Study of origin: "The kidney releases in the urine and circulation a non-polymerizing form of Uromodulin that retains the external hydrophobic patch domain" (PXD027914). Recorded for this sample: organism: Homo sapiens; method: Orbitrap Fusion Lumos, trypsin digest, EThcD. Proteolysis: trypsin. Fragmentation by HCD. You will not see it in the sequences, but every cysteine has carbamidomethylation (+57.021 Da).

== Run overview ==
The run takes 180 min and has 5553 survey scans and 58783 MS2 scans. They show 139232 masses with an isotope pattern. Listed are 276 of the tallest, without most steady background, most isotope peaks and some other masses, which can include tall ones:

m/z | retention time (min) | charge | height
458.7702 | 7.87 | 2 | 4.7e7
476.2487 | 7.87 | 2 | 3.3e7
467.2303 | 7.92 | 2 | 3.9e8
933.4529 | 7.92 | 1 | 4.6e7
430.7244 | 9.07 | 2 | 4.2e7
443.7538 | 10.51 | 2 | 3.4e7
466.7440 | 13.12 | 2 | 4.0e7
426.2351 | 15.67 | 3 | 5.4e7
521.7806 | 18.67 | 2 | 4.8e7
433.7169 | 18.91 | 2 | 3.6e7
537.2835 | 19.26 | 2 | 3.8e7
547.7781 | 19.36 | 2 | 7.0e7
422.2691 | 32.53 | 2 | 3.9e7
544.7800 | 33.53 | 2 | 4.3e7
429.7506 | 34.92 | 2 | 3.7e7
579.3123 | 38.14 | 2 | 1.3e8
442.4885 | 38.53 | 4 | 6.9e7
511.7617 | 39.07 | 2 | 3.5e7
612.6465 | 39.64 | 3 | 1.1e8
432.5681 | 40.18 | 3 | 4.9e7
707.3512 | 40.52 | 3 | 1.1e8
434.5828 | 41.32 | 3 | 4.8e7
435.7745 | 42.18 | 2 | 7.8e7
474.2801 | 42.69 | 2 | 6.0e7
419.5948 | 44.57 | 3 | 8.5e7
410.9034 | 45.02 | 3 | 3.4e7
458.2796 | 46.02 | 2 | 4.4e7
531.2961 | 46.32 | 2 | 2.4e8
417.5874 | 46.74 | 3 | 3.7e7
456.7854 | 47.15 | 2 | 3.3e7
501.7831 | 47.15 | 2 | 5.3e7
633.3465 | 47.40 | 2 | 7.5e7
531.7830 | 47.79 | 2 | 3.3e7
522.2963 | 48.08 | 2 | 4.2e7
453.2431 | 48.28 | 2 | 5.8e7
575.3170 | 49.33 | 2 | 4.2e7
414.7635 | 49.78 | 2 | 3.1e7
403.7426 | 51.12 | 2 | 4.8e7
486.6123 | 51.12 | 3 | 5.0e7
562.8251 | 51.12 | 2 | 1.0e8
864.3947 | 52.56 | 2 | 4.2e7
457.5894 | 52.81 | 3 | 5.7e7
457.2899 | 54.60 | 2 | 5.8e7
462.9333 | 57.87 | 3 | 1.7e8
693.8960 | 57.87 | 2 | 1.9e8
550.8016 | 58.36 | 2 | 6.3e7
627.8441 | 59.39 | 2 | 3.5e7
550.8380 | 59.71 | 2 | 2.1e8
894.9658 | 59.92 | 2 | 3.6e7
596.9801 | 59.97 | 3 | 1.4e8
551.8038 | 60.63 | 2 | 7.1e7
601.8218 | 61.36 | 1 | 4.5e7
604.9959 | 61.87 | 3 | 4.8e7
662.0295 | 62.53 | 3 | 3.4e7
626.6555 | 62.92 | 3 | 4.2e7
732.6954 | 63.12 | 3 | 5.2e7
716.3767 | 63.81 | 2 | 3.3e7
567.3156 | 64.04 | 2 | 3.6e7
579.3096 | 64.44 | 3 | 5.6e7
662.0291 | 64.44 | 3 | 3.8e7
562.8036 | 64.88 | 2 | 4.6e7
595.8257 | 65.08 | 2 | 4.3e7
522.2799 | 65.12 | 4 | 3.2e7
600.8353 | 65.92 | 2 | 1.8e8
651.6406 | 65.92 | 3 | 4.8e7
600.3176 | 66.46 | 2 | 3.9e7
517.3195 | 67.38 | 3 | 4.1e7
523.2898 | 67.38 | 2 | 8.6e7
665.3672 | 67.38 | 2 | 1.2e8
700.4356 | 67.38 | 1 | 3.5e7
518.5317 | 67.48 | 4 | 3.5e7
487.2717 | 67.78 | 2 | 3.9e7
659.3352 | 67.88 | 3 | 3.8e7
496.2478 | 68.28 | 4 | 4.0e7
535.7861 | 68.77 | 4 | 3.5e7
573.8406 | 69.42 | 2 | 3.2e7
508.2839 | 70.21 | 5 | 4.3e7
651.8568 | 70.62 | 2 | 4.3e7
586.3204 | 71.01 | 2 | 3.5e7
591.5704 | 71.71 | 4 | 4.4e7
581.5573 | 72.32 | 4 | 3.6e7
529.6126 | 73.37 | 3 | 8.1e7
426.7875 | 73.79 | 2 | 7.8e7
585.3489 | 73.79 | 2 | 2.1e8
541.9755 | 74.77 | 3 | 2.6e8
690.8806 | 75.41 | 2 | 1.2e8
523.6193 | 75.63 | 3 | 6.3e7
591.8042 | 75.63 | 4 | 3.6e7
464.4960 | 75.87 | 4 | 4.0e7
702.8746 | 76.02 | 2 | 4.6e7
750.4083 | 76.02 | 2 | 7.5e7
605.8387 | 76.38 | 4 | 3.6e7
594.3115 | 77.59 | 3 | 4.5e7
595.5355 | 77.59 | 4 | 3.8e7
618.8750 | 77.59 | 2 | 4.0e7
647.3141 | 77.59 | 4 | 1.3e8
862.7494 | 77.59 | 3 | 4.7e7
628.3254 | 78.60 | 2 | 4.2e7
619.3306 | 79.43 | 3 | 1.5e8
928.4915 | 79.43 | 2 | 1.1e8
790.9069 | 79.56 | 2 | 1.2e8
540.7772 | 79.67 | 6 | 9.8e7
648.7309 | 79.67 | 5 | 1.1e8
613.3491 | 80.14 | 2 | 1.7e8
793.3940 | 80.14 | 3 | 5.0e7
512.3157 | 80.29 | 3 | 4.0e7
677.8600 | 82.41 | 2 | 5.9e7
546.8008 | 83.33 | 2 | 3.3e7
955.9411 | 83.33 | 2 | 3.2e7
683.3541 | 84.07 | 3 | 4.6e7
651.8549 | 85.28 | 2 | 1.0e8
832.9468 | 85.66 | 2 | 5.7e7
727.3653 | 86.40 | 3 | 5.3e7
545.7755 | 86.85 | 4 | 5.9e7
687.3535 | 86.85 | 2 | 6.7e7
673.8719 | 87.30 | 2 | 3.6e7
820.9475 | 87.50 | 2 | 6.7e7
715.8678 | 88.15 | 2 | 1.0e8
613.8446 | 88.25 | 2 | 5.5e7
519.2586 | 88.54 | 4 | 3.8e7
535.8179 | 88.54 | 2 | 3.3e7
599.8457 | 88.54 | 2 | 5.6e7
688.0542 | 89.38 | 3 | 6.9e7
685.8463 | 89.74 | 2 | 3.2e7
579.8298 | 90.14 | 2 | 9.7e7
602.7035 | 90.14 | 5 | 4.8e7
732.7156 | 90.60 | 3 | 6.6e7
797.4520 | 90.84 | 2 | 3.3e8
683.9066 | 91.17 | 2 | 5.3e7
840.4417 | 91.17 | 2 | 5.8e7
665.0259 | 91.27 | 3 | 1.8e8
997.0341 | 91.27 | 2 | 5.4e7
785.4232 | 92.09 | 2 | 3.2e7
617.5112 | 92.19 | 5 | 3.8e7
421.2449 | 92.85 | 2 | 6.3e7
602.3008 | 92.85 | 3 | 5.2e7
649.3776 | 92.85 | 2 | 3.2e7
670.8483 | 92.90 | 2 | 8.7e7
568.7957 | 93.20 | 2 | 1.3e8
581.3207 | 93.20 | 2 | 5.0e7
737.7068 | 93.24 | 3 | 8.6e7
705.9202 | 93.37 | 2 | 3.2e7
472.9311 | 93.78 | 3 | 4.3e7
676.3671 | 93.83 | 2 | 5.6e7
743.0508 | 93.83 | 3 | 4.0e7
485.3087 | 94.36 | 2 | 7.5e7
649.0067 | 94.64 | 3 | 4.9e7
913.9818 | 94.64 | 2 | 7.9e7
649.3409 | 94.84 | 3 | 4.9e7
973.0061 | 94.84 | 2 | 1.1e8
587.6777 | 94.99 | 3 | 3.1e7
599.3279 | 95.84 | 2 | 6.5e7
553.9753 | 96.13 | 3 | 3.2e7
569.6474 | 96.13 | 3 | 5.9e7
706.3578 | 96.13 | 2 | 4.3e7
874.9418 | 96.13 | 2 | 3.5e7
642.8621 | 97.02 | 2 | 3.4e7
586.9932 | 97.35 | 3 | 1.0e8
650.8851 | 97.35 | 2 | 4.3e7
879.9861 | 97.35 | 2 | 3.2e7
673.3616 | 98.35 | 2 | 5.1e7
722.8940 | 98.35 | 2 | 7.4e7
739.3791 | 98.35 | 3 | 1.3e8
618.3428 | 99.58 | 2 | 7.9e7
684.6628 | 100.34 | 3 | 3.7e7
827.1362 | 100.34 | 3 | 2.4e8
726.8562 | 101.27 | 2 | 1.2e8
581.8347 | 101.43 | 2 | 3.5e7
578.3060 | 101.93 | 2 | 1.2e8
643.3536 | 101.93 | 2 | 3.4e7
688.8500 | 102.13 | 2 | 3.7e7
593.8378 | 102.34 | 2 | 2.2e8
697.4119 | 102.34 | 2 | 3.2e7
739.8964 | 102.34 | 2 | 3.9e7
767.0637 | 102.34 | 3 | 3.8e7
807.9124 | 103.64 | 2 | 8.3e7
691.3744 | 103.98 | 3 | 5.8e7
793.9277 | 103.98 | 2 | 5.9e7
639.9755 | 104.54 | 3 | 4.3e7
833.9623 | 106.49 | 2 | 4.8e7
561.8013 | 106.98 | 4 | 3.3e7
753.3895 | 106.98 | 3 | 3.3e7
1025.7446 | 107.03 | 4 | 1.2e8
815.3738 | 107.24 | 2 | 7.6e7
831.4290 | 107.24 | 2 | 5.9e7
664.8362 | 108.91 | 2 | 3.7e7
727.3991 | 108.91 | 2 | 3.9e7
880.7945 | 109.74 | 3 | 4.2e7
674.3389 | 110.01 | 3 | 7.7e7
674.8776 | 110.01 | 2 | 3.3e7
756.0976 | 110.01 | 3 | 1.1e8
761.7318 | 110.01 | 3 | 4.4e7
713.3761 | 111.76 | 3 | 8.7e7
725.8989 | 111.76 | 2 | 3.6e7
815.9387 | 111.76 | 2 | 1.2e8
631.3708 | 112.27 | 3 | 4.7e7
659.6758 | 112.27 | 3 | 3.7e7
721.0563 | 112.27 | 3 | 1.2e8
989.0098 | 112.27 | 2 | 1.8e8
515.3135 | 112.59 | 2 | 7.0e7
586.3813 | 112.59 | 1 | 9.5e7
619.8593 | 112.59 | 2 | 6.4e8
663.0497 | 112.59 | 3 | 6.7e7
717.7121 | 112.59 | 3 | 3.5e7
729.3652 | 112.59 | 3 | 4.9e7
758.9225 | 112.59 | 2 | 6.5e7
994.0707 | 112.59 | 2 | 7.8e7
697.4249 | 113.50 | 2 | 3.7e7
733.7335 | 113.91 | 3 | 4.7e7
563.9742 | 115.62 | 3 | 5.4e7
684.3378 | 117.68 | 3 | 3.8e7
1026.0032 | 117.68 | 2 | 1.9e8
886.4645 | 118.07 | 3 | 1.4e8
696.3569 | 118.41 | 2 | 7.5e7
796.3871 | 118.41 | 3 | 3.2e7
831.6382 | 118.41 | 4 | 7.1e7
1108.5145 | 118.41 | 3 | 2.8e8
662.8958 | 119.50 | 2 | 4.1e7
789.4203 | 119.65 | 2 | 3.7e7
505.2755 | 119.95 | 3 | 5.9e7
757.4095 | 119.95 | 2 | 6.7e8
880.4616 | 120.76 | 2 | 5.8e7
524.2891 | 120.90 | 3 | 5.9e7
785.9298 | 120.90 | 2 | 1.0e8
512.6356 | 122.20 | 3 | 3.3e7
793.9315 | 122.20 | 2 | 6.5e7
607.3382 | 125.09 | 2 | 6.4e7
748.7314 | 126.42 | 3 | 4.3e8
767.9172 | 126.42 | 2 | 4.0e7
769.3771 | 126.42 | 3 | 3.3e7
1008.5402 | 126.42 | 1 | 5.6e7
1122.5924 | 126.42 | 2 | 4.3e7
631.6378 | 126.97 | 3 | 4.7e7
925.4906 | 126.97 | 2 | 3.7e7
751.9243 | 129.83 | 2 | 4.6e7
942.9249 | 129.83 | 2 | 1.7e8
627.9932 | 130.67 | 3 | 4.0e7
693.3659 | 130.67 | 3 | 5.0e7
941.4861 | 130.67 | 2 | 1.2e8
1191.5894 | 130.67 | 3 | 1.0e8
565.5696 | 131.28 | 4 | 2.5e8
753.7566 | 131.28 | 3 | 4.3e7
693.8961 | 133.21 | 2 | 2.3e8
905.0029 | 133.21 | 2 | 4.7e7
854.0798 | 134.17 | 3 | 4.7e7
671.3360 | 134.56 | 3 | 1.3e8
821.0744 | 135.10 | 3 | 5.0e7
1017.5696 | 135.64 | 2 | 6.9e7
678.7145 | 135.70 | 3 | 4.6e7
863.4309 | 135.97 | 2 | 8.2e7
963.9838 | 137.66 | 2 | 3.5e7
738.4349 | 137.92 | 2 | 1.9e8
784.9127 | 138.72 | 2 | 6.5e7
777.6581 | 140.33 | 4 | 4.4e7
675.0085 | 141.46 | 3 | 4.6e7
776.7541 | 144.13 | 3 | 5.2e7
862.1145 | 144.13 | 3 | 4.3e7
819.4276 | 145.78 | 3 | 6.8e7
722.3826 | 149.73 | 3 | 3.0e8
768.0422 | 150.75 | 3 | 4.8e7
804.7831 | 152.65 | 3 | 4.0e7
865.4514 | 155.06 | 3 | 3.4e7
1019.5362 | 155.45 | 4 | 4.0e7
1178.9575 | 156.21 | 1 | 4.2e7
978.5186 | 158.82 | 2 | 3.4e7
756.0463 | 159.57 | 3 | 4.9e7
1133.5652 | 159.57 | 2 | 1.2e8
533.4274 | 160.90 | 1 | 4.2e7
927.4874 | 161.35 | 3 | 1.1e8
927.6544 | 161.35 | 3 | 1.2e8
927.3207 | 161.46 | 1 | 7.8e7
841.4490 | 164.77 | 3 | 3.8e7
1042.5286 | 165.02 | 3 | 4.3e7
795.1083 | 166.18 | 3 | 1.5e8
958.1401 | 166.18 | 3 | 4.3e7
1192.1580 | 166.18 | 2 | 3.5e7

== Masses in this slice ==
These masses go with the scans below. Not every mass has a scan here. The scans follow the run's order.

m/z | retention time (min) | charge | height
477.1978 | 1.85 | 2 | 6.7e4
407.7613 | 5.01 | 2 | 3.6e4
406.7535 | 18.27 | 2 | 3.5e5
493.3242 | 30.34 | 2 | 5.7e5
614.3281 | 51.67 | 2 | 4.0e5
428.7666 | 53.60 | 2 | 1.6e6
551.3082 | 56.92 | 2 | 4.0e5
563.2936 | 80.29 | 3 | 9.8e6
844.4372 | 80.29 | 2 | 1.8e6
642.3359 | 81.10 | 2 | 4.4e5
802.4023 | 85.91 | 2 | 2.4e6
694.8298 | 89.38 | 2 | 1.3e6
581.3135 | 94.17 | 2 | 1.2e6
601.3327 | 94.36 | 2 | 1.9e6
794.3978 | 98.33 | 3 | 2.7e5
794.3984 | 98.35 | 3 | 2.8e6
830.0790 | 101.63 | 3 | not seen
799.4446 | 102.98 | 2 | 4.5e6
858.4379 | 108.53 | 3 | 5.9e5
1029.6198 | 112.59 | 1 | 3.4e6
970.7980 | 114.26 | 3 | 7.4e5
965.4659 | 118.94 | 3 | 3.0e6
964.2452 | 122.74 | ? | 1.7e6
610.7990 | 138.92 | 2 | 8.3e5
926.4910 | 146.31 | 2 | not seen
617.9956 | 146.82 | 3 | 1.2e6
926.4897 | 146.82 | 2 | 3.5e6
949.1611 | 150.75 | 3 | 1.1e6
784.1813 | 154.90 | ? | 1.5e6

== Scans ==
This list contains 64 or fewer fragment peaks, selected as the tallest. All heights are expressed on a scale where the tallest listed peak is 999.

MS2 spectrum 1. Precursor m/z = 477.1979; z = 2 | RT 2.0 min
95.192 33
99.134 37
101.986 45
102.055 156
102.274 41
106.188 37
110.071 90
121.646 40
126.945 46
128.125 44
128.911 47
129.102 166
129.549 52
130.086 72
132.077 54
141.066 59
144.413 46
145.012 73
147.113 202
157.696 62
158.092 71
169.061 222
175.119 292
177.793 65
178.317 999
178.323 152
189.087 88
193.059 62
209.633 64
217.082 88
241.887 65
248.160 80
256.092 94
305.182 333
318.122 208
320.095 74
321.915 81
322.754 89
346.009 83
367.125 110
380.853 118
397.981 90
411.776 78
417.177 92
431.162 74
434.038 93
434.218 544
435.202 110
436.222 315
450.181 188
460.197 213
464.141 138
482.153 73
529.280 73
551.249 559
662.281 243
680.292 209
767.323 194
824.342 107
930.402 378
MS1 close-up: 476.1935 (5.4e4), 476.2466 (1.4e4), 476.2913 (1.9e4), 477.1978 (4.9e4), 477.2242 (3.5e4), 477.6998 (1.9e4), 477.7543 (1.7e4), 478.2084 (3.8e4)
Peptide call: EGSEDMGTK
Certainty: 99%
Fragment assignments: {"y1": 147.113, "y2": 248.160, "y3": 305.182, "y4": 436.222, "y5": 551.249, "y6": 680.292, "y7": 767.323, "y8": 824.342, "y1-H2O": 129.102, "y1-NH3": 130.086, "y6-H2O": 662.281, "b2-H2O": 169.061, "b3-H2O": 256.092, "a1": 102.055}

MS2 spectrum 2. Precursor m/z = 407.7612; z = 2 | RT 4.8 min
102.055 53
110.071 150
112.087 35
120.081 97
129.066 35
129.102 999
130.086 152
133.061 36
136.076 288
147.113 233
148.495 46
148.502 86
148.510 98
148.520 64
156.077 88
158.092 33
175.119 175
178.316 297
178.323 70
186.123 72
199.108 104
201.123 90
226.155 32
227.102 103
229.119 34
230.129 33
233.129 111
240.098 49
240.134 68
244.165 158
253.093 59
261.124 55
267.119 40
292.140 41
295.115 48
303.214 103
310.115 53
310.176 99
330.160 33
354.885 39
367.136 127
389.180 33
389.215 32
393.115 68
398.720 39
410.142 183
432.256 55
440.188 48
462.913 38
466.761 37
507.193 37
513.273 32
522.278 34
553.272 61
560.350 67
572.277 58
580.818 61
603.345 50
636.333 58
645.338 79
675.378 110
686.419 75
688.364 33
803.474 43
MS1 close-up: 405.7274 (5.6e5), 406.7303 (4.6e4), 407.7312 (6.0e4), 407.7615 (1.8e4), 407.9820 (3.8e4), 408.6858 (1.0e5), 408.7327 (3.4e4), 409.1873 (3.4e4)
Peptide call: KALLNAGK
Certainty: 90%
Fragment assignments: {"y1": 147.113, "y4": 389.215, "y7": 686.419, "y1-H2O": 129.102, "y1-NH3": 130.086, "y2-H2O": 186.123}

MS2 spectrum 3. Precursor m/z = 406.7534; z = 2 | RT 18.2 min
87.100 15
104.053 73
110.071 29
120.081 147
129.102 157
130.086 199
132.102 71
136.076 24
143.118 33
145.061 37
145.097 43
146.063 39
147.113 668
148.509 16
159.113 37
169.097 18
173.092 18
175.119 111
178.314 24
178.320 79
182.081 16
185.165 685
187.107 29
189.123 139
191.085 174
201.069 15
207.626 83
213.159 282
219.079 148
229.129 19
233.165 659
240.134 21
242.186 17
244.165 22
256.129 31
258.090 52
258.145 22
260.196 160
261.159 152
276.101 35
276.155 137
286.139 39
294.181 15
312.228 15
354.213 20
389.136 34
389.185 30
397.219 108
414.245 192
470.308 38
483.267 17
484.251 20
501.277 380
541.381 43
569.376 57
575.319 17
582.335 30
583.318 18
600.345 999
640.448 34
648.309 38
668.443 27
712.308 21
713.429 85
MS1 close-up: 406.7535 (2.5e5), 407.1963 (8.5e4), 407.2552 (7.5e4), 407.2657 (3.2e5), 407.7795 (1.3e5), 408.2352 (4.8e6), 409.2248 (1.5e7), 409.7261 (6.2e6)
Peptide call: VIVSPAAR
Certainty: 99%
Fragment assignments: {"y1": 175.119, "y4": 414.245, "y4 2+": 207.626, "y5": 501.277, "y6": 600.345, "y7": 713.429, "b2": 213.159, "b3": 312.228, "y2-NH3": 229.129, "y4-NH3": 397.219, "y5-H2O": 483.267, "y5-NH3": 484.251, "y6-H2O": 582.335, "y6-NH3": 583.318, "a2": 185.165, "VS-CO internal": 159.113, "PA internal": 169.097, "VS internal": 187.107, "PAA internal": 240.134, "SPA internal": 256.129}

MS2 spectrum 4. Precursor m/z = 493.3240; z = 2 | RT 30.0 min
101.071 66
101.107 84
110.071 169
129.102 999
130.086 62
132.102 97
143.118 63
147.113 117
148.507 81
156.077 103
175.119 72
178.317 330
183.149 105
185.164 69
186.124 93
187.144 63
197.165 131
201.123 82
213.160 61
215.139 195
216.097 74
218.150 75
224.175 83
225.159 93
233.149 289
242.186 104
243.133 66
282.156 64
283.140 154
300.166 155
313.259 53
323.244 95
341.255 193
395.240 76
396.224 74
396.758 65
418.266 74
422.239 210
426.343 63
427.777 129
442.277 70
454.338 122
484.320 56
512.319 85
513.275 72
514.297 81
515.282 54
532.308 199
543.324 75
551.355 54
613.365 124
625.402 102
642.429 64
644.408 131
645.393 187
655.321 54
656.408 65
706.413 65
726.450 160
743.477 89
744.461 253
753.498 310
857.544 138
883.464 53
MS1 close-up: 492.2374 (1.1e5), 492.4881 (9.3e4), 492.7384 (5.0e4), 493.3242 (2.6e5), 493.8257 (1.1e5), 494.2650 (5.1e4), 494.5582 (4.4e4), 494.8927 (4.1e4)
Peptide call: KIGNSILIK
Certainty: 90%
Fragment assignments: {"y1": 147.113, "y7": 744.461, "y8": 857.544, "b2": 242.186, "b6": 613.365, "b7": 726.450, "y1-H2O": 129.102, "y1-NH3": 130.086, "b2-H2O": 224.175, "b2-NH3": 225.159, "b4-H2O": 395.240, "b4-NH3": 396.224, "a1": 101.107, "p-H2O 2+": 484.320}

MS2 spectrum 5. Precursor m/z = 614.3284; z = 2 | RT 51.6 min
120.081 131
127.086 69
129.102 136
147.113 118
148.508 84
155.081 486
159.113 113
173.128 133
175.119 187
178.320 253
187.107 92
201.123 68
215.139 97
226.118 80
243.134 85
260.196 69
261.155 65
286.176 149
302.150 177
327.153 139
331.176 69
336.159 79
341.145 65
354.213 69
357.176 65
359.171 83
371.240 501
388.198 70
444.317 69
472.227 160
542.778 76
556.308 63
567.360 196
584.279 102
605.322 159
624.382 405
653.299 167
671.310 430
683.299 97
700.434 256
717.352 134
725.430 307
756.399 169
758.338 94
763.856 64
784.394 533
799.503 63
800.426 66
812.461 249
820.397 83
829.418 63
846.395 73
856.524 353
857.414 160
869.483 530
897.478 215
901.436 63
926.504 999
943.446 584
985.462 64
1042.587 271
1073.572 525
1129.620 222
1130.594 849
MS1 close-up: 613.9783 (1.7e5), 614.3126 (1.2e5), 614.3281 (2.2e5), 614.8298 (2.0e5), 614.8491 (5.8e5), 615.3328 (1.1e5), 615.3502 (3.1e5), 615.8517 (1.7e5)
Peptide call: PGFGGSTGPVPVR
Certainty: 99%
Fragment assignments: {"y1": 175.119, "y3": 371.240, "y5": 567.360, "y6": 624.382, "y7": 725.430, "y8": 812.461, "y9": 869.483, "y10": 926.504, "y11": 1073.572, "y12": 1130.594, "b2": 155.081, "b3": 302.150, "b4": 359.171, "b9": 758.338, "b10": 857.414, "y3-NH3": 354.213, "a2": 127.086, "a4": 331.176, "a10": 829.418, "p-H2O 2+": 605.322, "immonium F": 120.081}

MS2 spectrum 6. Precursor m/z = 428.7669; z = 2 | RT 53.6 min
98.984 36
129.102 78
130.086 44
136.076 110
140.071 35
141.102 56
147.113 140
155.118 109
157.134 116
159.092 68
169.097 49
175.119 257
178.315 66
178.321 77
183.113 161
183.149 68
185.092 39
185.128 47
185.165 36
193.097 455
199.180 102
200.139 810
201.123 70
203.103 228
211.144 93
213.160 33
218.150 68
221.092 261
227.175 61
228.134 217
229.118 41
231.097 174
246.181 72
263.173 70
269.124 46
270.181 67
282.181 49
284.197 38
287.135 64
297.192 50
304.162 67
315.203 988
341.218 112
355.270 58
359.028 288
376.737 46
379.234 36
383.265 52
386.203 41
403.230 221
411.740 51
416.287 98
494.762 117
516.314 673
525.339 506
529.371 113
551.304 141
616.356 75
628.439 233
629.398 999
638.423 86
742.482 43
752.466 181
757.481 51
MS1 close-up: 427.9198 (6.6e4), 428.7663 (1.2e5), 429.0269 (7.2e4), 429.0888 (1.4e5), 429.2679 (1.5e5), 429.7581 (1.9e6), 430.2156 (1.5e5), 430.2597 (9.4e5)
Peptide call: NLLLVER
Certainty: 99%
Fragment assignments: {"y1": 175.119, "y2": 304.162, "y3": 403.230, "y4": 516.314, "y5": 629.398, "y5 2+": 315.203, "y6": 742.482, "b2": 228.134, "b3": 341.218, "y2-NH3": 287.135, "y3-NH3": 386.203, "a2": 200.139, "LV-CO internal": 185.165, "LL-CO internal": 199.180, "VE-CO internal": 201.123, "LV internal": 213.160, "LL internal": 227.175, "VE internal": 229.118}

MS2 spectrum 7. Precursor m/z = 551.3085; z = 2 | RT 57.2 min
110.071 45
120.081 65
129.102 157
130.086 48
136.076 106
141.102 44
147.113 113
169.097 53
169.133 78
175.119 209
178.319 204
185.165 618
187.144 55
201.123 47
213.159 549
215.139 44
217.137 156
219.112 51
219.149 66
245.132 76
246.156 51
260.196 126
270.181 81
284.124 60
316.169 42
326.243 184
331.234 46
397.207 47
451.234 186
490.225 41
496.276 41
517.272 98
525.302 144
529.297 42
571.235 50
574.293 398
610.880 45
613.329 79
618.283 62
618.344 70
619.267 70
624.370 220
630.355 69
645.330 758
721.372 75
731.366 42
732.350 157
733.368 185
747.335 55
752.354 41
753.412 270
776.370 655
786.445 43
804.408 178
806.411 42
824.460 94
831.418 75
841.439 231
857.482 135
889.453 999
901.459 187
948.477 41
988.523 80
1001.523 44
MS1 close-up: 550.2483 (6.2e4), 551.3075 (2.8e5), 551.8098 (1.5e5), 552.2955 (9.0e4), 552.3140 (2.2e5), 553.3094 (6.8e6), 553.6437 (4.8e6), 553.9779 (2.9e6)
Peptide call: LVLMAGQVDR
Certainty: 99%
Fragment assignments: {"y1": 175.119, "y4": 517.272, "y5": 574.293, "y6": 645.330, "y7": 776.370, "y8": 889.453, "y9": 988.523, "b2": 213.159, "b3": 326.243, "a2": 185.165, "LM-CO internal": 217.137, "LM internal": 245.132, "LMA internal": 316.169}
Probable co-eluting peptide: KPAIDVEPADTADLAK, charge 3, m/z 551.96; its peaks: y1 147.113, y3 331.234, b5 525.302, y6 618.344, b6 624.370, y7 733.368, b7 753.412, y8 804.408, y9 901.459

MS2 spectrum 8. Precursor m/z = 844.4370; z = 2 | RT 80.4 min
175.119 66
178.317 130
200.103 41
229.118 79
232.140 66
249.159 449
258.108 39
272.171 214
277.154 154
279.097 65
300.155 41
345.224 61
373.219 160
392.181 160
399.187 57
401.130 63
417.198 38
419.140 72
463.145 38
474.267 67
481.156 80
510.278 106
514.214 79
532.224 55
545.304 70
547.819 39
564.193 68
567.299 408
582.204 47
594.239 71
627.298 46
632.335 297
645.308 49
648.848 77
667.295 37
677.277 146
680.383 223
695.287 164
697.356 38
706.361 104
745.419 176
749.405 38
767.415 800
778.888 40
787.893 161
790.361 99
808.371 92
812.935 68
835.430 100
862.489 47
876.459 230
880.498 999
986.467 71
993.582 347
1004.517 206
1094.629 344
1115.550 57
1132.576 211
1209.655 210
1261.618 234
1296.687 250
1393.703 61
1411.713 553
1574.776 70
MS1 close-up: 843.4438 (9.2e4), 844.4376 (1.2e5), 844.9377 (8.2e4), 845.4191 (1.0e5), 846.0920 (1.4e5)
Peptide call: IYDSDTILSLGHTPR
Certainty: 99%
Fragment assignments: {"y1": 175.119, "y2": 272.171, "y3": 373.219, "y4": 510.278, "y5": 567.299, "y6": 680.383, "y7": 767.415, "y8": 880.498, "y9": 993.582, "y10": 1094.629, "y10 2+": 547.819, "y11": 1209.655, "y12": 1296.687, "y12 2+": 648.848, "y13": 1411.713, "y13 2+": 706.361, "y14": 1574.776, "y14 2+": 787.893, "b2": 277.154, "b3": 392.181, "b5": 594.239, "b6": 695.287, "b7": 808.371, "y7-H2O": 749.405, "y8-H2O": 862.489, "y13-H2O": 1393.703, "y13-H2O 2+": 697.356, "y14-H2O 2+": 778.888, "b6-H2O": 677.277, "b7-H2O": 790.361, "a2": 249.159, "a6": 667.295, "p-H2O 2+": 835.430, "YD internal": 279.097, "SDTI internal": 417.198, "DSDT internal": 419.140, "YDSD internal": 481.156}

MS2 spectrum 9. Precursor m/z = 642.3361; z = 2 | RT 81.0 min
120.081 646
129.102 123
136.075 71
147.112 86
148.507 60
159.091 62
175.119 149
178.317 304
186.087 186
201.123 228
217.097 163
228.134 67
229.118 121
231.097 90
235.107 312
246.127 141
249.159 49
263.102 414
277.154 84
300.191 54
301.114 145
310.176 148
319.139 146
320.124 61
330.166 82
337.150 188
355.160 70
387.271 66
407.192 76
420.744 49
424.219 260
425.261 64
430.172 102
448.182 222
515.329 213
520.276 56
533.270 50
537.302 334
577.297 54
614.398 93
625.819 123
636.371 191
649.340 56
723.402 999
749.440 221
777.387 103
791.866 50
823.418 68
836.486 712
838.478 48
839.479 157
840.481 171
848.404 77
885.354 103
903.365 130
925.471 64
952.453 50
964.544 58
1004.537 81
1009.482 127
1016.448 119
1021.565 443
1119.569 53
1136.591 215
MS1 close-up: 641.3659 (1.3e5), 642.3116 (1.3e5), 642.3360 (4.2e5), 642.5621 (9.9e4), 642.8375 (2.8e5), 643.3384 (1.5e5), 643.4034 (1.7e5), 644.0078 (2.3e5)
Peptide call: FDGQISVLNYK
Certainty: 99%
Fragment assignments: {"y1": 147.112, "y2": 310.176, "y3": 424.219, "y4": 537.302, "y5": 636.371, "y6": 723.402, "y7": 836.486, "y8": 964.544, "y9": 1021.565, "y10": 1136.591, "b2": 263.102, "b3": 320.124, "b4": 448.182, "y1-H2O": 129.102, "y3-NH3": 407.192, "y4-NH3": 520.276, "y9-NH3": 1004.537, "b4-H2O": 430.172, "a2": 235.107, "GQ internal": 186.087, "IS internal": 201.123, "LN internal": 228.134, "ISV internal": 300.191, "DGQ internal": 301.114, "immonium F": 120.081, "immonium Y": 136.075}

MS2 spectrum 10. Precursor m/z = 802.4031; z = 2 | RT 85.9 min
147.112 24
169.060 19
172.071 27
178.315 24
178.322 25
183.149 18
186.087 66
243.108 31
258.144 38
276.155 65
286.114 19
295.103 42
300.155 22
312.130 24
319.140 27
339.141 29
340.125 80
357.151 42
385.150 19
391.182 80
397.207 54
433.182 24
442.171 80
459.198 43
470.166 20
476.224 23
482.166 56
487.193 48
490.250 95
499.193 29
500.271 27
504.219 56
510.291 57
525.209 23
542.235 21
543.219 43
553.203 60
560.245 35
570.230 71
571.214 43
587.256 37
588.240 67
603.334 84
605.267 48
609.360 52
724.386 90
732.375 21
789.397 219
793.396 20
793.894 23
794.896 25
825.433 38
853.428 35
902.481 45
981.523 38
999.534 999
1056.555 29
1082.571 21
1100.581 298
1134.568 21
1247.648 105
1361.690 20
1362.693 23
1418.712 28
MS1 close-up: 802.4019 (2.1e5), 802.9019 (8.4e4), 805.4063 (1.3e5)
Peptide call: ANGNFTPIGEIVDEK
Certainty: 99%
Fragment assignments: {"y1": 147.112, "y2": 276.155, "y3": 391.182, "y4": 490.250, "y5": 603.334, "y6": 732.375, "y7": 789.397, "y8": 902.481, "y9": 999.534, "y9 2+": 500.271, "y10": 1100.581, "y11": 1247.648, "y12": 1361.690, "y13": 1418.712, "b2": 186.087, "b3": 243.108, "b4": 357.151, "b5": 504.219, "b6": 605.267, "y2-H2O": 258.144, "y9-H2O": 981.523, "y10-H2O": 1082.571, "b2-NH3": 169.060, "b4-H2O": 339.141, "b4-NH3": 340.125, "b5-NH3": 487.193, "b6-H2O": 587.256, "b6-NH3": 588.240, "a5": 476.224, "p-H2O 2+": 793.396, "p-NH3 2+": 793.894, "NG internal": 172.071, "NGN internal": 286.114, "IGE internal": 300.155, "GNF internal": 319.140, "PIGE internal": 397.207, "NGNF internal": 433.182, "PIGEI internal": 510.291, "PIGEIV internal": 609.360, "y12 M+1": 1362.693}

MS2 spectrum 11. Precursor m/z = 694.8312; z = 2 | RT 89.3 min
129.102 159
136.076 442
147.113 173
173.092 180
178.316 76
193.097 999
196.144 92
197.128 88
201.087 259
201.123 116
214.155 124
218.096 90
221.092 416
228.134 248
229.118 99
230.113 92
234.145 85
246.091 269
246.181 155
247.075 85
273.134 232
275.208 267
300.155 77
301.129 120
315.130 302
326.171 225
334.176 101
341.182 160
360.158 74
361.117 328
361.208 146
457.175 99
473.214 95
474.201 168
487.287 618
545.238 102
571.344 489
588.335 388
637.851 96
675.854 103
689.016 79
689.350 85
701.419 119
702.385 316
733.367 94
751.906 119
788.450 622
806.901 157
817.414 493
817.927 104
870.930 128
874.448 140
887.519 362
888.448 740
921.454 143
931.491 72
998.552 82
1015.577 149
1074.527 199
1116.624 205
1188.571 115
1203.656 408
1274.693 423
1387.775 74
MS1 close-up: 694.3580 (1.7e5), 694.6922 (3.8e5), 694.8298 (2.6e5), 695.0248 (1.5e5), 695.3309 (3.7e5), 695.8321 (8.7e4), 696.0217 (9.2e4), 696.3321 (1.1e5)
Peptide call: AENWADMPIDVK
Certainty: 99%
Fragment assignments: {"y1": 147.113, "y2": 246.181, "y3": 361.208, "y5": 571.344, "y6": 702.385, "y7": 817.414, "y8": 888.448, "y9": 1074.527, "y10": 1188.571, "b2": 201.087, "b3": 315.130, "y1-H2O": 129.102, "a2": 173.092, "PID internal": 326.171}
Probable co-eluting peptide: GYINMDIASTQVSITPDKK, charge 3, m/z 694.36; its peaks: b2 221.092, y2 275.208, b3 334.176, y4 487.287, y5 588.335, y6 701.419, y7 788.450, y8 887.519, y9 1015.577, y10 1116.624, y11 1203.656, y12 1274.693, y13 1387.775

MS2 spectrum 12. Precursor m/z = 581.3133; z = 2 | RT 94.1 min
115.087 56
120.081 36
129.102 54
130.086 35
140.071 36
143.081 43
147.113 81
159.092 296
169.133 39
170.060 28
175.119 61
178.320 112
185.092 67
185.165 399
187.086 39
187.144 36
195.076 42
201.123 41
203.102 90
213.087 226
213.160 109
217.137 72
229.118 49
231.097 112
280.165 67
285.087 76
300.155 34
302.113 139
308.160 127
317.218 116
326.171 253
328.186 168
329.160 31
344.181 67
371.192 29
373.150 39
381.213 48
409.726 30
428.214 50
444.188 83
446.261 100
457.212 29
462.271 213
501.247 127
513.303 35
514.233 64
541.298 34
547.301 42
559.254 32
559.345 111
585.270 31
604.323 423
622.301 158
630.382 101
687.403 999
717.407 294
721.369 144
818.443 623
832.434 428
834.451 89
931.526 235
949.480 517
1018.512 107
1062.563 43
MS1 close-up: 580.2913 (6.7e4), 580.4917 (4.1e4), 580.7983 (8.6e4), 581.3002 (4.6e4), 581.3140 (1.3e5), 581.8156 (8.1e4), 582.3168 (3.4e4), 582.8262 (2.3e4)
Peptide call: ETLMGAIEGIK
Certainty: 99%
Fragment assignments: {"y1": 147.113, "y3": 317.218, "y4": 446.261, "y5": 559.345, "y6": 630.382, "y7": 687.403, "y8": 818.443, "y8 2+": 409.726, "y9": 931.526, "b2": 231.097, "b3": 344.181, "y1-H2O": 129.102, "y1-NH3": 130.086, "b2-H2O": 213.087, "b3-H2O": 326.171, "b4-H2O": 457.212, "b5-H2O": 514.233, "b6-H2O": 585.270, "a2": 203.102, "IEG internal": 300.155, "GAIE internal": 371.192}
Probable co-eluting peptide: VIDLVCPFAK, charge 2, m/z 581.32; its peaks: b2 213.160, b3 328.186, y4 462.271, y5 622.301, y6 721.369, y7 834.451, y8 949.480, y9 1062.563

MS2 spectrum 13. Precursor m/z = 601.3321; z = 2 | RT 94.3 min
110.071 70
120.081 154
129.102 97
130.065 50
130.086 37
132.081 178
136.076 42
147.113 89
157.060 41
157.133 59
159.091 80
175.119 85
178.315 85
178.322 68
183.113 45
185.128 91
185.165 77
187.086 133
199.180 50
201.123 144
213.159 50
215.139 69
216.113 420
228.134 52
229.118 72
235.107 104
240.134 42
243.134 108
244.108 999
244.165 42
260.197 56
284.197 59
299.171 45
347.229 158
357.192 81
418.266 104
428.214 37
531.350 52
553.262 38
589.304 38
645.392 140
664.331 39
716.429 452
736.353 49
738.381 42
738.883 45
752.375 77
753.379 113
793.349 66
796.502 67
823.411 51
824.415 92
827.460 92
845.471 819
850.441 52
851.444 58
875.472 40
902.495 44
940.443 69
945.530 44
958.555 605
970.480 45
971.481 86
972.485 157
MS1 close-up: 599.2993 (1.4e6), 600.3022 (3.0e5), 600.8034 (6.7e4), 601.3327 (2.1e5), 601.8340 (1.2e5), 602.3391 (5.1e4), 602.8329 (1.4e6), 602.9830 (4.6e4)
Peptide call: GWIEANLASIK
Certainty: 99%
Fragment assignments: {"y1": 147.113, "y2": 260.197, "y3": 347.229, "y4": 418.266, "y5": 531.350, "y6": 645.392, "y7": 716.429, "y8": 845.471, "y9": 958.555, "b2": 244.108, "b3": 357.192, "y1-H2O": 129.102, "y1-NH3": 130.086, "y8-H2O": 827.460, "a2": 216.113, "LA-CO internal": 157.133, "SI-H2O internal": 183.113, "LA internal": 185.128, "SI internal": 201.123, "IE-CO internal": 215.139, "NL internal": 228.134, "IE internal": 243.134, "ANL internal": 299.171, "IEAN internal": 428.214, "immonium W": 159.091}

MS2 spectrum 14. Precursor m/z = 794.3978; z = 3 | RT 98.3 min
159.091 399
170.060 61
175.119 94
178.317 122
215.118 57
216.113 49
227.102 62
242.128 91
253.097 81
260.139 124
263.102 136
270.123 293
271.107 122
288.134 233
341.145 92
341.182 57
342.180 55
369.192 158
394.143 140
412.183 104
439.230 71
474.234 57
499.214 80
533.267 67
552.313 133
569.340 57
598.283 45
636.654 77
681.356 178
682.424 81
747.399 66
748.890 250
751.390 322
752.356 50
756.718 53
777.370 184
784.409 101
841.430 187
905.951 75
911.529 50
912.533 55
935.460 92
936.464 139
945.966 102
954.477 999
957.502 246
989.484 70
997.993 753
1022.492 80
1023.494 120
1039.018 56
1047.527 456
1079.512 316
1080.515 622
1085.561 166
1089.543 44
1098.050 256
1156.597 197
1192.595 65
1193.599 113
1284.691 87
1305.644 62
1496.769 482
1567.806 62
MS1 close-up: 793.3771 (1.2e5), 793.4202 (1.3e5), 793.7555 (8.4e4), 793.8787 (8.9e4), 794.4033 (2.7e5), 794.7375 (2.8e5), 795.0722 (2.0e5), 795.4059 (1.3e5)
Peptide call: WTVSPENAPDKAQYLELTYR
Certainty: 99%
Fragment assignments: {"y1": 175.119, "y3": 439.230, "y4": 552.313, "y5": 681.356, "y5 2+": 341.182, "y7": 957.502, "y8": 1085.561, "y9": 1156.597, "y10": 1284.691, "y12": 1496.769, "y12 2+": 748.890, "y13": 1567.806, "y13 2+": 784.409, "y14 2+": 841.430, "y15 2+": 905.951, "y16 2+": 954.477, "y17 2+": 997.993, "y18 2+": 1047.527, "y19 2+": 1098.050, "b2": 288.134, "b4": 474.234, "y16-NH3 2+": 945.966, "y17-NH3 2+": 989.484, "y18-NH3 2+": 1039.018, "y19-NH3 2+": 1089.543, "b2-H2O": 270.123, "b3-H2O": 369.192, "a2": 260.139, "PE internal": 227.102, "PEN internal": 341.145, "PENA internal": 412.183, "immonium W": 159.091}

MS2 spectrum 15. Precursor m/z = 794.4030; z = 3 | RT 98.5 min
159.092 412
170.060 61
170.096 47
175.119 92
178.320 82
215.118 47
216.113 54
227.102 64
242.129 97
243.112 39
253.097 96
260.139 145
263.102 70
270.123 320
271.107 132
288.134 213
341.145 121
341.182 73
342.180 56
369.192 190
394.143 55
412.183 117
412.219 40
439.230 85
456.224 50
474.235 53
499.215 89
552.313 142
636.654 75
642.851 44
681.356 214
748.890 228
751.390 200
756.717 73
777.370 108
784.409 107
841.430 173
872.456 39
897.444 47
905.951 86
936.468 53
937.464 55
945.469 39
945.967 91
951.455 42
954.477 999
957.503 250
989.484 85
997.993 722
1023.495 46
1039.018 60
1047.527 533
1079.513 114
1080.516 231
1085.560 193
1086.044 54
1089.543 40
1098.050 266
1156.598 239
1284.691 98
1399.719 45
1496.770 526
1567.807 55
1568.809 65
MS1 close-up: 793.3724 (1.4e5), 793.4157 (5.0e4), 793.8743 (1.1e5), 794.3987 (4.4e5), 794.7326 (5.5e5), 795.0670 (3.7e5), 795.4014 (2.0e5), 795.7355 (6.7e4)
The same precursor as scan 14 and at about the same time. The peaks in common include that scan's y13, y13 2+, y14 2+, y15 2+, y16 2+, y17 2+, y18 2+ and y19 2+.
Peptide call: WTVSPENAPDKAQYLELTYR
Certainty: 90%
Fragment assignments: {"y1": 175.119, "y3": 439.230, "y4": 552.313, "y5": 681.356, "y5 2+": 341.182, "y7": 957.503, "y8": 1085.560, "y9": 1156.598, "y10": 1284.691, "y10 2+": 642.851, "y11": 1399.719, "y12": 1496.770, "y12 2+": 748.890, "y13": 1567.807, "y13 2+": 784.409, "y14 2+": 841.430, "y15 2+": 905.951, "y16 2+": 954.477, "y17 2+": 997.993, "y18 2+": 1047.527, "y19 2+": 1098.050, "b2": 288.134, "b4": 474.235, "y15-NH3 2+": 897.444, "y16-H2O 2+": 945.469, "y16-NH3 2+": 945.967, "y17-NH3 2+": 989.484, "y18-NH3 2+": 1039.018, "y19-NH3 2+": 1089.543, "b2-H2O": 270.123, "b3-H2O": 369.192, "b4-H2O": 456.224, "a2": 260.139, "PE internal": 227.102, "PEN internal": 341.145, "PENA internal": 412.183, "APDK internal": 412.219, "immonium W": 159.092, "y13 M+1": 1568.809}

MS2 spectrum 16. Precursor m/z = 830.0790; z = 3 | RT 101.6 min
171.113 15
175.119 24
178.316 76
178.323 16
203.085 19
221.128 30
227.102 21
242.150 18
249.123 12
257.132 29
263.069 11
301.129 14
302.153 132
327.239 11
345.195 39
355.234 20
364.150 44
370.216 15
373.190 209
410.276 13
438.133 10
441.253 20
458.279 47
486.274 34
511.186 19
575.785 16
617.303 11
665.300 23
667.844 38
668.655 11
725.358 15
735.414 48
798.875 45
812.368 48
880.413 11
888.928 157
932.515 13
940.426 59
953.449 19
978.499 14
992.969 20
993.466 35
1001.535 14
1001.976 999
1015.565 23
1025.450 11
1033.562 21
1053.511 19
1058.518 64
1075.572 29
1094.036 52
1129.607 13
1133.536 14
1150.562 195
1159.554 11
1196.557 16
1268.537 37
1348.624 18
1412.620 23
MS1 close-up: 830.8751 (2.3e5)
Peptide call: GLMAIPEPTEDRAEQDAAFATVR
Certainty: 99%
Fragment assignments: {"y1": 175.119, "y7": 735.414, "y9": 978.499, "y12 2+": 667.844, "y13 2+": 725.358, "y16 2+": 888.928, "y17 2+": 953.449, "y18 2+": 1001.976, "y19 2+": 1058.518, "y20 2+": 1094.036, "y21 2+": 1159.554, "b2": 171.113, "b3": 302.153, "b4": 373.190, "b5": 486.274, "y16-NH3 2+": 880.413, "y18-H2O 2+": 992.969, "y18-NH3 2+": 993.466, "a4": 345.195, "a5": 458.279, "MA internal": 203.085, "PE internal": 227.102}
Probable co-eluting peptide: TFDM[Oxidation]PLQFNNFRD, charge 2, m/z 830.88; its peaks: b2 249.123, b3 364.150, b4 511.186, y5 665.300, y6 812.368, y7 940.426, y8 1053.511, y9 1150.562, y11 1412.620

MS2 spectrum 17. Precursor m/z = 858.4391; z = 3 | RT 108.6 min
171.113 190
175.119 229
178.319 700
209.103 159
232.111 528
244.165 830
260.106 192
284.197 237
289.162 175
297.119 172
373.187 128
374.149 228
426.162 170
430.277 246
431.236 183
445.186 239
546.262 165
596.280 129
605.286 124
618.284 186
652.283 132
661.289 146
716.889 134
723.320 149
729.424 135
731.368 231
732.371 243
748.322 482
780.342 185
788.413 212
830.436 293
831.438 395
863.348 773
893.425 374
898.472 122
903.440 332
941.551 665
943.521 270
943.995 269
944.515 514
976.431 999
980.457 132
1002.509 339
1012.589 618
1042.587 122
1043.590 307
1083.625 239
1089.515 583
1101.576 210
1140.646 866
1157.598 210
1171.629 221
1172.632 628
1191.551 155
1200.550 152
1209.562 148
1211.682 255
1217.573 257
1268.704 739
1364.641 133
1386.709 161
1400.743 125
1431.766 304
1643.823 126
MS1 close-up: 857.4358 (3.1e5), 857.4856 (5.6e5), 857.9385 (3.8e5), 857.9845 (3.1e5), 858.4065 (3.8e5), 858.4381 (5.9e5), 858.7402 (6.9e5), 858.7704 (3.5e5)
Peptide call: CVNALEPFQKGDIVVDGTSIADPK
Certainty: 85%
Fragment assignments: {"y2": 244.165, "y8": 788.413, "y9": 903.440, "y10": 1002.509, "y11": 1101.576, "y14": 1386.709, "y18 2+": 943.995, "y22 2+": 1157.598, "b2": 260.106, "b3": 374.149, "b4": 445.186, "a2": 232.111}

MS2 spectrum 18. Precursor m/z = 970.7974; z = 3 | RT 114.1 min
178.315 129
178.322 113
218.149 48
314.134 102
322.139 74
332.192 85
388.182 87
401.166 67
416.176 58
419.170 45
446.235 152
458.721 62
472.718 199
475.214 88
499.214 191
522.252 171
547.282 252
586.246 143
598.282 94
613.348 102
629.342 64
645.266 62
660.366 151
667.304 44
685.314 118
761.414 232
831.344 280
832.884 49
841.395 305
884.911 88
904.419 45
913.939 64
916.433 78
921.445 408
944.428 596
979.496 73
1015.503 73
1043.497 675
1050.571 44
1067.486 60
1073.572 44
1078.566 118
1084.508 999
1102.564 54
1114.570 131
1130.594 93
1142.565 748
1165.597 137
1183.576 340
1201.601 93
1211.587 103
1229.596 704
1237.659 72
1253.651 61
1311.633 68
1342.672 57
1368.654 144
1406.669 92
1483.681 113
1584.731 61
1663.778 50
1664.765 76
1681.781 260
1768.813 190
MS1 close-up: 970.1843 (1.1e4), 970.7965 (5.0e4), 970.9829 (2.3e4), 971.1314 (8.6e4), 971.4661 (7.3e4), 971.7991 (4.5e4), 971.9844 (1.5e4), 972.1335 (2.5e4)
Peptide call: M[Oxidation]DRPEWIVVSPTDGQVYCTLTNNAK
Certainty: 99%
Fragment assignments: {"y2": 218.149, "y3": 332.192, "y4": 446.235, "y5": 547.282, "y6": 660.366, "y7": 761.414, "y8": 921.445, "y9": 1084.508, "y10": 1183.576, "y11": 1311.633, "y12": 1368.654, "y13": 1483.681, "y14": 1584.731, "y15": 1681.781, "y15 2+": 841.395, "y16": 1768.813, "y16 2+": 884.911, "b3": 419.170, "b5": 645.266, "b6": 831.344, "b6 2+": 416.176, "b7": 944.428, "b7 2+": 472.718, "b8": 1043.497, "b8 2+": 522.252, "b9": 1142.565, "b10": 1229.596, "b16 2+": 913.939, "y8-NH3": 904.419, "y9-NH3": 1067.486, "y15-H2O": 1663.778, "y15-NH3": 1664.765, "y15-NH3 2+": 832.884, "b5-H2O 2+": 314.134, "b8-CH4SO": 979.496, "b9-CH4SO": 1078.566, "b10-CH4SO": 1165.597, "b10-H2O": 1211.587, "a7": 916.433, "a8": 1015.503, "a9": 1114.570, "a10": 1201.601, "SPTD internal": 401.166, "PTDGQ internal": 499.214, "PTDGQV internal": 598.282}

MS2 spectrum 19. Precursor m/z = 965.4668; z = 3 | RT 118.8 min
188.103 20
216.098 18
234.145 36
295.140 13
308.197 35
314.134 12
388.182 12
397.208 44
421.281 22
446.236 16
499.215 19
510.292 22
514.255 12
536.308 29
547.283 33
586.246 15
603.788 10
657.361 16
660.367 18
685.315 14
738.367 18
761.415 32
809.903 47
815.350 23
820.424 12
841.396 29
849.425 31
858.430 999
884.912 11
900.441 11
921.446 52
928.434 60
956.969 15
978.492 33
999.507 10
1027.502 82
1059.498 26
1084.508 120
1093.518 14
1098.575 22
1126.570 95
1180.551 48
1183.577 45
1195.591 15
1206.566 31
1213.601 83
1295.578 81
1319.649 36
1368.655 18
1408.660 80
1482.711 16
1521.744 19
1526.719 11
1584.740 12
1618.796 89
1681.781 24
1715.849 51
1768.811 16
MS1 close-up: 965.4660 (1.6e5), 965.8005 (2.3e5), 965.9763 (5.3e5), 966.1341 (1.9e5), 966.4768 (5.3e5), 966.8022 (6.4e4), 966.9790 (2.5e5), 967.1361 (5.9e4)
Compared with scan 18, the neutral mass is about 15.99 Da lighter. Recurring here: scan 18's y9, y10, y12, y14, y15, y15 2+, y16 and y16 2+. Shifted by that mass, divided by the ion's charge: scan 18's b6 to 815.350, b7 to 928.434, b8 to 1027.502, b8 2+ to 514.255, b9 to 1126.570.
Peptide call: MDRPEWIVVSPTDGQVYCTLTNNAK
Certainty: 99%
Fragment assignments: {"y4": 446.236, "y5": 547.283, "y6": 660.367, "y7": 761.415, "y8": 921.446, "y9": 1084.508, "y10": 1183.577, "y12": 1368.655, "y14": 1584.740, "y15": 1681.781, "y15 2+": 841.396, "y16": 1768.811, "y16 2+": 884.912, "b6": 815.350, "b7": 928.434, "b8": 1027.502, "b8 2+": 514.255, "b9": 1126.570, "b10": 1213.601, "b13": 1526.719, "b10-H2O": 1195.591, "a7": 900.441, "a8": 999.507, "a9": 1098.575, "PTD internal": 314.134, "PTDGQ internal": 499.215}
Probable co-eluting peptide: NTPPILDSDGTYFLYSK, charge 2, m/z 965.98; its peaks: b2 216.098, y2 234.145, y3 397.208, y4 510.292, y5 657.361, y6 820.424, y8 978.492, y9 1093.518, y10 1180.551, y11 1295.578, y12 1408.660, y13 1521.744, y14 1618.796, y15 1715.849

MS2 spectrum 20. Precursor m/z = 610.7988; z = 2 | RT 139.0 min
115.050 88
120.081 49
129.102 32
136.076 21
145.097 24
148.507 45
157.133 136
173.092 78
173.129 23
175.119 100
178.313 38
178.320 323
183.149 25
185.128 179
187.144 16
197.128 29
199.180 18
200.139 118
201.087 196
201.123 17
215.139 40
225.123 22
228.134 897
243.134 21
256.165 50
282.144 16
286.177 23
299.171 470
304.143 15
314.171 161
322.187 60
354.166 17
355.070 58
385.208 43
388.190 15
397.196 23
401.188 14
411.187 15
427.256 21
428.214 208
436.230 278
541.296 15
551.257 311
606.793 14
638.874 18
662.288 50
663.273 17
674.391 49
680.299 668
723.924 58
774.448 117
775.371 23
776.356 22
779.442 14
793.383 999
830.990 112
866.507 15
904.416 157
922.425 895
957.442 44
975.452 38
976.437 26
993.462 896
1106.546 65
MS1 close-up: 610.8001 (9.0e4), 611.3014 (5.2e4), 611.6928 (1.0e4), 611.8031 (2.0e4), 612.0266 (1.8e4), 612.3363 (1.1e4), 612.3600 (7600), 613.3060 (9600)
Peptide call: no reliable match

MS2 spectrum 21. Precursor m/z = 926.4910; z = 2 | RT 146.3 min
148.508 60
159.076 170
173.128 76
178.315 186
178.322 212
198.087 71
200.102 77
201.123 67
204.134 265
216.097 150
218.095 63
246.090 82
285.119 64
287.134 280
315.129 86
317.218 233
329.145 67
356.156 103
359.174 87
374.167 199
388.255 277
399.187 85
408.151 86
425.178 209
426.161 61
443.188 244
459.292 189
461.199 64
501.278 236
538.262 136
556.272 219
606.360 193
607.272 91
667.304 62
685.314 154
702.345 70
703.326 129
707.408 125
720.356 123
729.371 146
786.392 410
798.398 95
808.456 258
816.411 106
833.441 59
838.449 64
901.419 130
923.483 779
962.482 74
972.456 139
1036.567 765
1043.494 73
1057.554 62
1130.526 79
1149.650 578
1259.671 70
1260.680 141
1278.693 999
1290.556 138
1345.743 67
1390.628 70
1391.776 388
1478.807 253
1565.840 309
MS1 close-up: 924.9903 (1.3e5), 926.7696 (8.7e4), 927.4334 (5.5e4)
Peptide call: SAQSSIELLDTTFAALGK
Certainty: 99%
Fragment assignments: {"y2": 204.134, "y3": 317.218, "y4": 388.255, "y5": 459.292, "y6": 606.360, "y7": 707.408, "y8": 808.456, "y9": 923.483, "y10": 1036.567, "y11": 1149.650, "y12": 1278.693, "y13": 1391.776, "y14": 1478.807, "y15": 1565.840, "b2": 159.076, "b3": 287.134, "b4": 374.167, "b5": 461.199, "b7": 703.326, "b8": 816.411, "y12-H2O": 1260.680, "y16-H2O 2+": 838.449, "b4-H2O": 356.156, "b5-H2O": 443.188, "b6-H2O": 556.272, "b7-H2O": 685.314, "b8-H2O": 798.398, "SI-CO internal": 173.128, "QS-H2O internal": 198.087, "AQ internal": 200.102, "SI internal": 201.123, "QS internal": 216.097}

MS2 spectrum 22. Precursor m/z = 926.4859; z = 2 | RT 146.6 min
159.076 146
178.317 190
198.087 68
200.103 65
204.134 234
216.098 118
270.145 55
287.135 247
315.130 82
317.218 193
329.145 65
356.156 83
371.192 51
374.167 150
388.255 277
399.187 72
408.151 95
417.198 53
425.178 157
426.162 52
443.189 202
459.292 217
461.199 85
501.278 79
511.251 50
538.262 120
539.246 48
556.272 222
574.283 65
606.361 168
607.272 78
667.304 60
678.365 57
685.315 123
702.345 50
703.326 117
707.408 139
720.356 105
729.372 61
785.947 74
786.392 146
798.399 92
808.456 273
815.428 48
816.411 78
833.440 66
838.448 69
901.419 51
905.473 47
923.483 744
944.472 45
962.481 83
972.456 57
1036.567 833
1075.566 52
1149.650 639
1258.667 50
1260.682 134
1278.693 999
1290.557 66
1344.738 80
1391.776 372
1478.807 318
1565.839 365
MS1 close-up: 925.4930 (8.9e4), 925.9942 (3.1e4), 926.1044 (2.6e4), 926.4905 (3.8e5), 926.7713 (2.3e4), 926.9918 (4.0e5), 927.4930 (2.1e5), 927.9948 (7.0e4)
The same precursor as scan 21 and at about the same time. Shared peaks include that scan's y8, y9, y10, y11, y12, y13, y14 and y15.
Peptide call: SAQSSIELLDTTFAALGK
Certainty: 99%
Fragment assignments: {"y2": 204.134, "y3": 317.218, "y4": 388.255, "y5": 459.292, "y6": 606.361, "y7": 707.408, "y8": 808.456, "y9": 923.483, "y10": 1036.567, "y11": 1149.650, "y12": 1278.693, "y13": 1391.776, "y14": 1478.807, "y15": 1565.839, "b2": 159.076, "b3": 287.135, "b4": 374.167, "b5": 461.199, "b6": 574.283, "b7": 703.326, "b8": 816.411, "y9-H2O": 905.473, "y12-H2O": 1260.682, "y16-H2O 2+": 838.448, "b4-H2O": 356.156, "b5-H2O": 443.189, "b6-H2O": 556.272, "b7-H2O": 685.315, "b8-H2O": 798.399, "QS-H2O internal": 198.087, "AQ internal": 200.103, "QS internal": 216.098, "SSIE internal": 417.198}

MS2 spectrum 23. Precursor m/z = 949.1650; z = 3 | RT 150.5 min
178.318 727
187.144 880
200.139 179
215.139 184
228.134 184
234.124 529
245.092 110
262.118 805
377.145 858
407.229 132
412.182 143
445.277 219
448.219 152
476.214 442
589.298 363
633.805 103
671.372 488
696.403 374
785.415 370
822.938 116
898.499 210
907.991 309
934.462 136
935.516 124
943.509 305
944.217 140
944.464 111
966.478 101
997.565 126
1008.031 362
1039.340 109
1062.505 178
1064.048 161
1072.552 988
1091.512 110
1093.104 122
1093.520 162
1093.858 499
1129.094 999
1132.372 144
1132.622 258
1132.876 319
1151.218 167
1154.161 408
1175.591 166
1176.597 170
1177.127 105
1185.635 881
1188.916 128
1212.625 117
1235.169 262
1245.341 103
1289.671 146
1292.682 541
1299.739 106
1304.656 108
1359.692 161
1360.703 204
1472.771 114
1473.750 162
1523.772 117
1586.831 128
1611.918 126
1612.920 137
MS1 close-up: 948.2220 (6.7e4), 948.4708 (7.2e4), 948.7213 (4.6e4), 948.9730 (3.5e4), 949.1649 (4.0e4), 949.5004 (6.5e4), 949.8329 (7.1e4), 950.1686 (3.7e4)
Peptide call: NFDVLIEEAGLADRGTFVINPEGQIK
Certainty: 50%
Not ruled out: NFDVLIEEAGIADRGTFVINPEGQIK [50%]
Mass alone cannot separate the I and L versions.
Fragment assignments for the first candidate: {"y4": 445.277, "y6": 671.372, "y7": 785.415, "y8": 898.499, "y9": 997.565, "y15 2+": 822.938, "y17 2+": 907.991, "y18 2+": 943.509, "y19 2+": 1008.031, "y20 2+": 1072.552, "y21 2+": 1129.094, "y22 2+": 1185.635, "y23 2+": 1235.169, "y24 2+": 1292.682, "b2": 262.118, "b3": 377.145, "b4": 476.214, "b5": 589.298, "y20-NH3 2+": 1064.048, "y22-NH3 2+": 1177.127, "b2-NH3": 245.092, "a2": 234.124, "a4": 448.219, "IN-CO internal": 200.139, "IN internal": 228.134, "PEGQ internal": 412.182}

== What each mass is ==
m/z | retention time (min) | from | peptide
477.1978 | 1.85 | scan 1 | EGSEDMGTK
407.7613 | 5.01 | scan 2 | KALLNAGK
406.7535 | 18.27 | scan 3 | VIVSPAAR
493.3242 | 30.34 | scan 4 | KIGNSILIK
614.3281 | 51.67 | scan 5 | PGFGGSTGPVPVR
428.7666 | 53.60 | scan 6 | NLLLVER
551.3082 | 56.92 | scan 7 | LVLMAGQVDR
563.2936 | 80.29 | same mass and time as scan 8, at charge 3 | IYDSDTILSLGHTPR
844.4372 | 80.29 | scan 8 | IYDSDTILSLGHTPR
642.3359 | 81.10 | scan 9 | FDGQISVLNYK
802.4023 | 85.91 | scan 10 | ANGNFTPIGEIVDEK
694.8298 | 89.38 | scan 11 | AENWADMPIDVK
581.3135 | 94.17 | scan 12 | ETLMGAIEGIK
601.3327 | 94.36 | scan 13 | GWIEANLASIK
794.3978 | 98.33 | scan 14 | WTVSPENAPDKAQYLELTYR
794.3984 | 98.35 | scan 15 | WTVSPENAPDKAQYLELTYR
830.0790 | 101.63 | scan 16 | GLMAIPEPTEDRAEQDAAFATVR
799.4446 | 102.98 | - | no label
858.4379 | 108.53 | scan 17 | CVNALEPFQKGDIVVDGTSIADPK
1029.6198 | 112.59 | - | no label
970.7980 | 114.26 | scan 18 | M[Oxidation]DRPEWIVVSPTDGQVYCTLTNNAK
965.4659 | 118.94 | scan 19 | MDRPEWIVVSPTDGQVYCTLTNNAK
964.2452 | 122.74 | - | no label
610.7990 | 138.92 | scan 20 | no label
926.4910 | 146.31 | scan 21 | SAQSSIELLDTTFAALGK
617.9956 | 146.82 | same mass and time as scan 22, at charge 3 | SAQSSIELLDTTFAALGK
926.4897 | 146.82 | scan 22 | SAQSSIELLDTTFAALGK
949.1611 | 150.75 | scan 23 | NFDVLIEEAGLADRGTFVINPEGQIK (I or L uncertain)
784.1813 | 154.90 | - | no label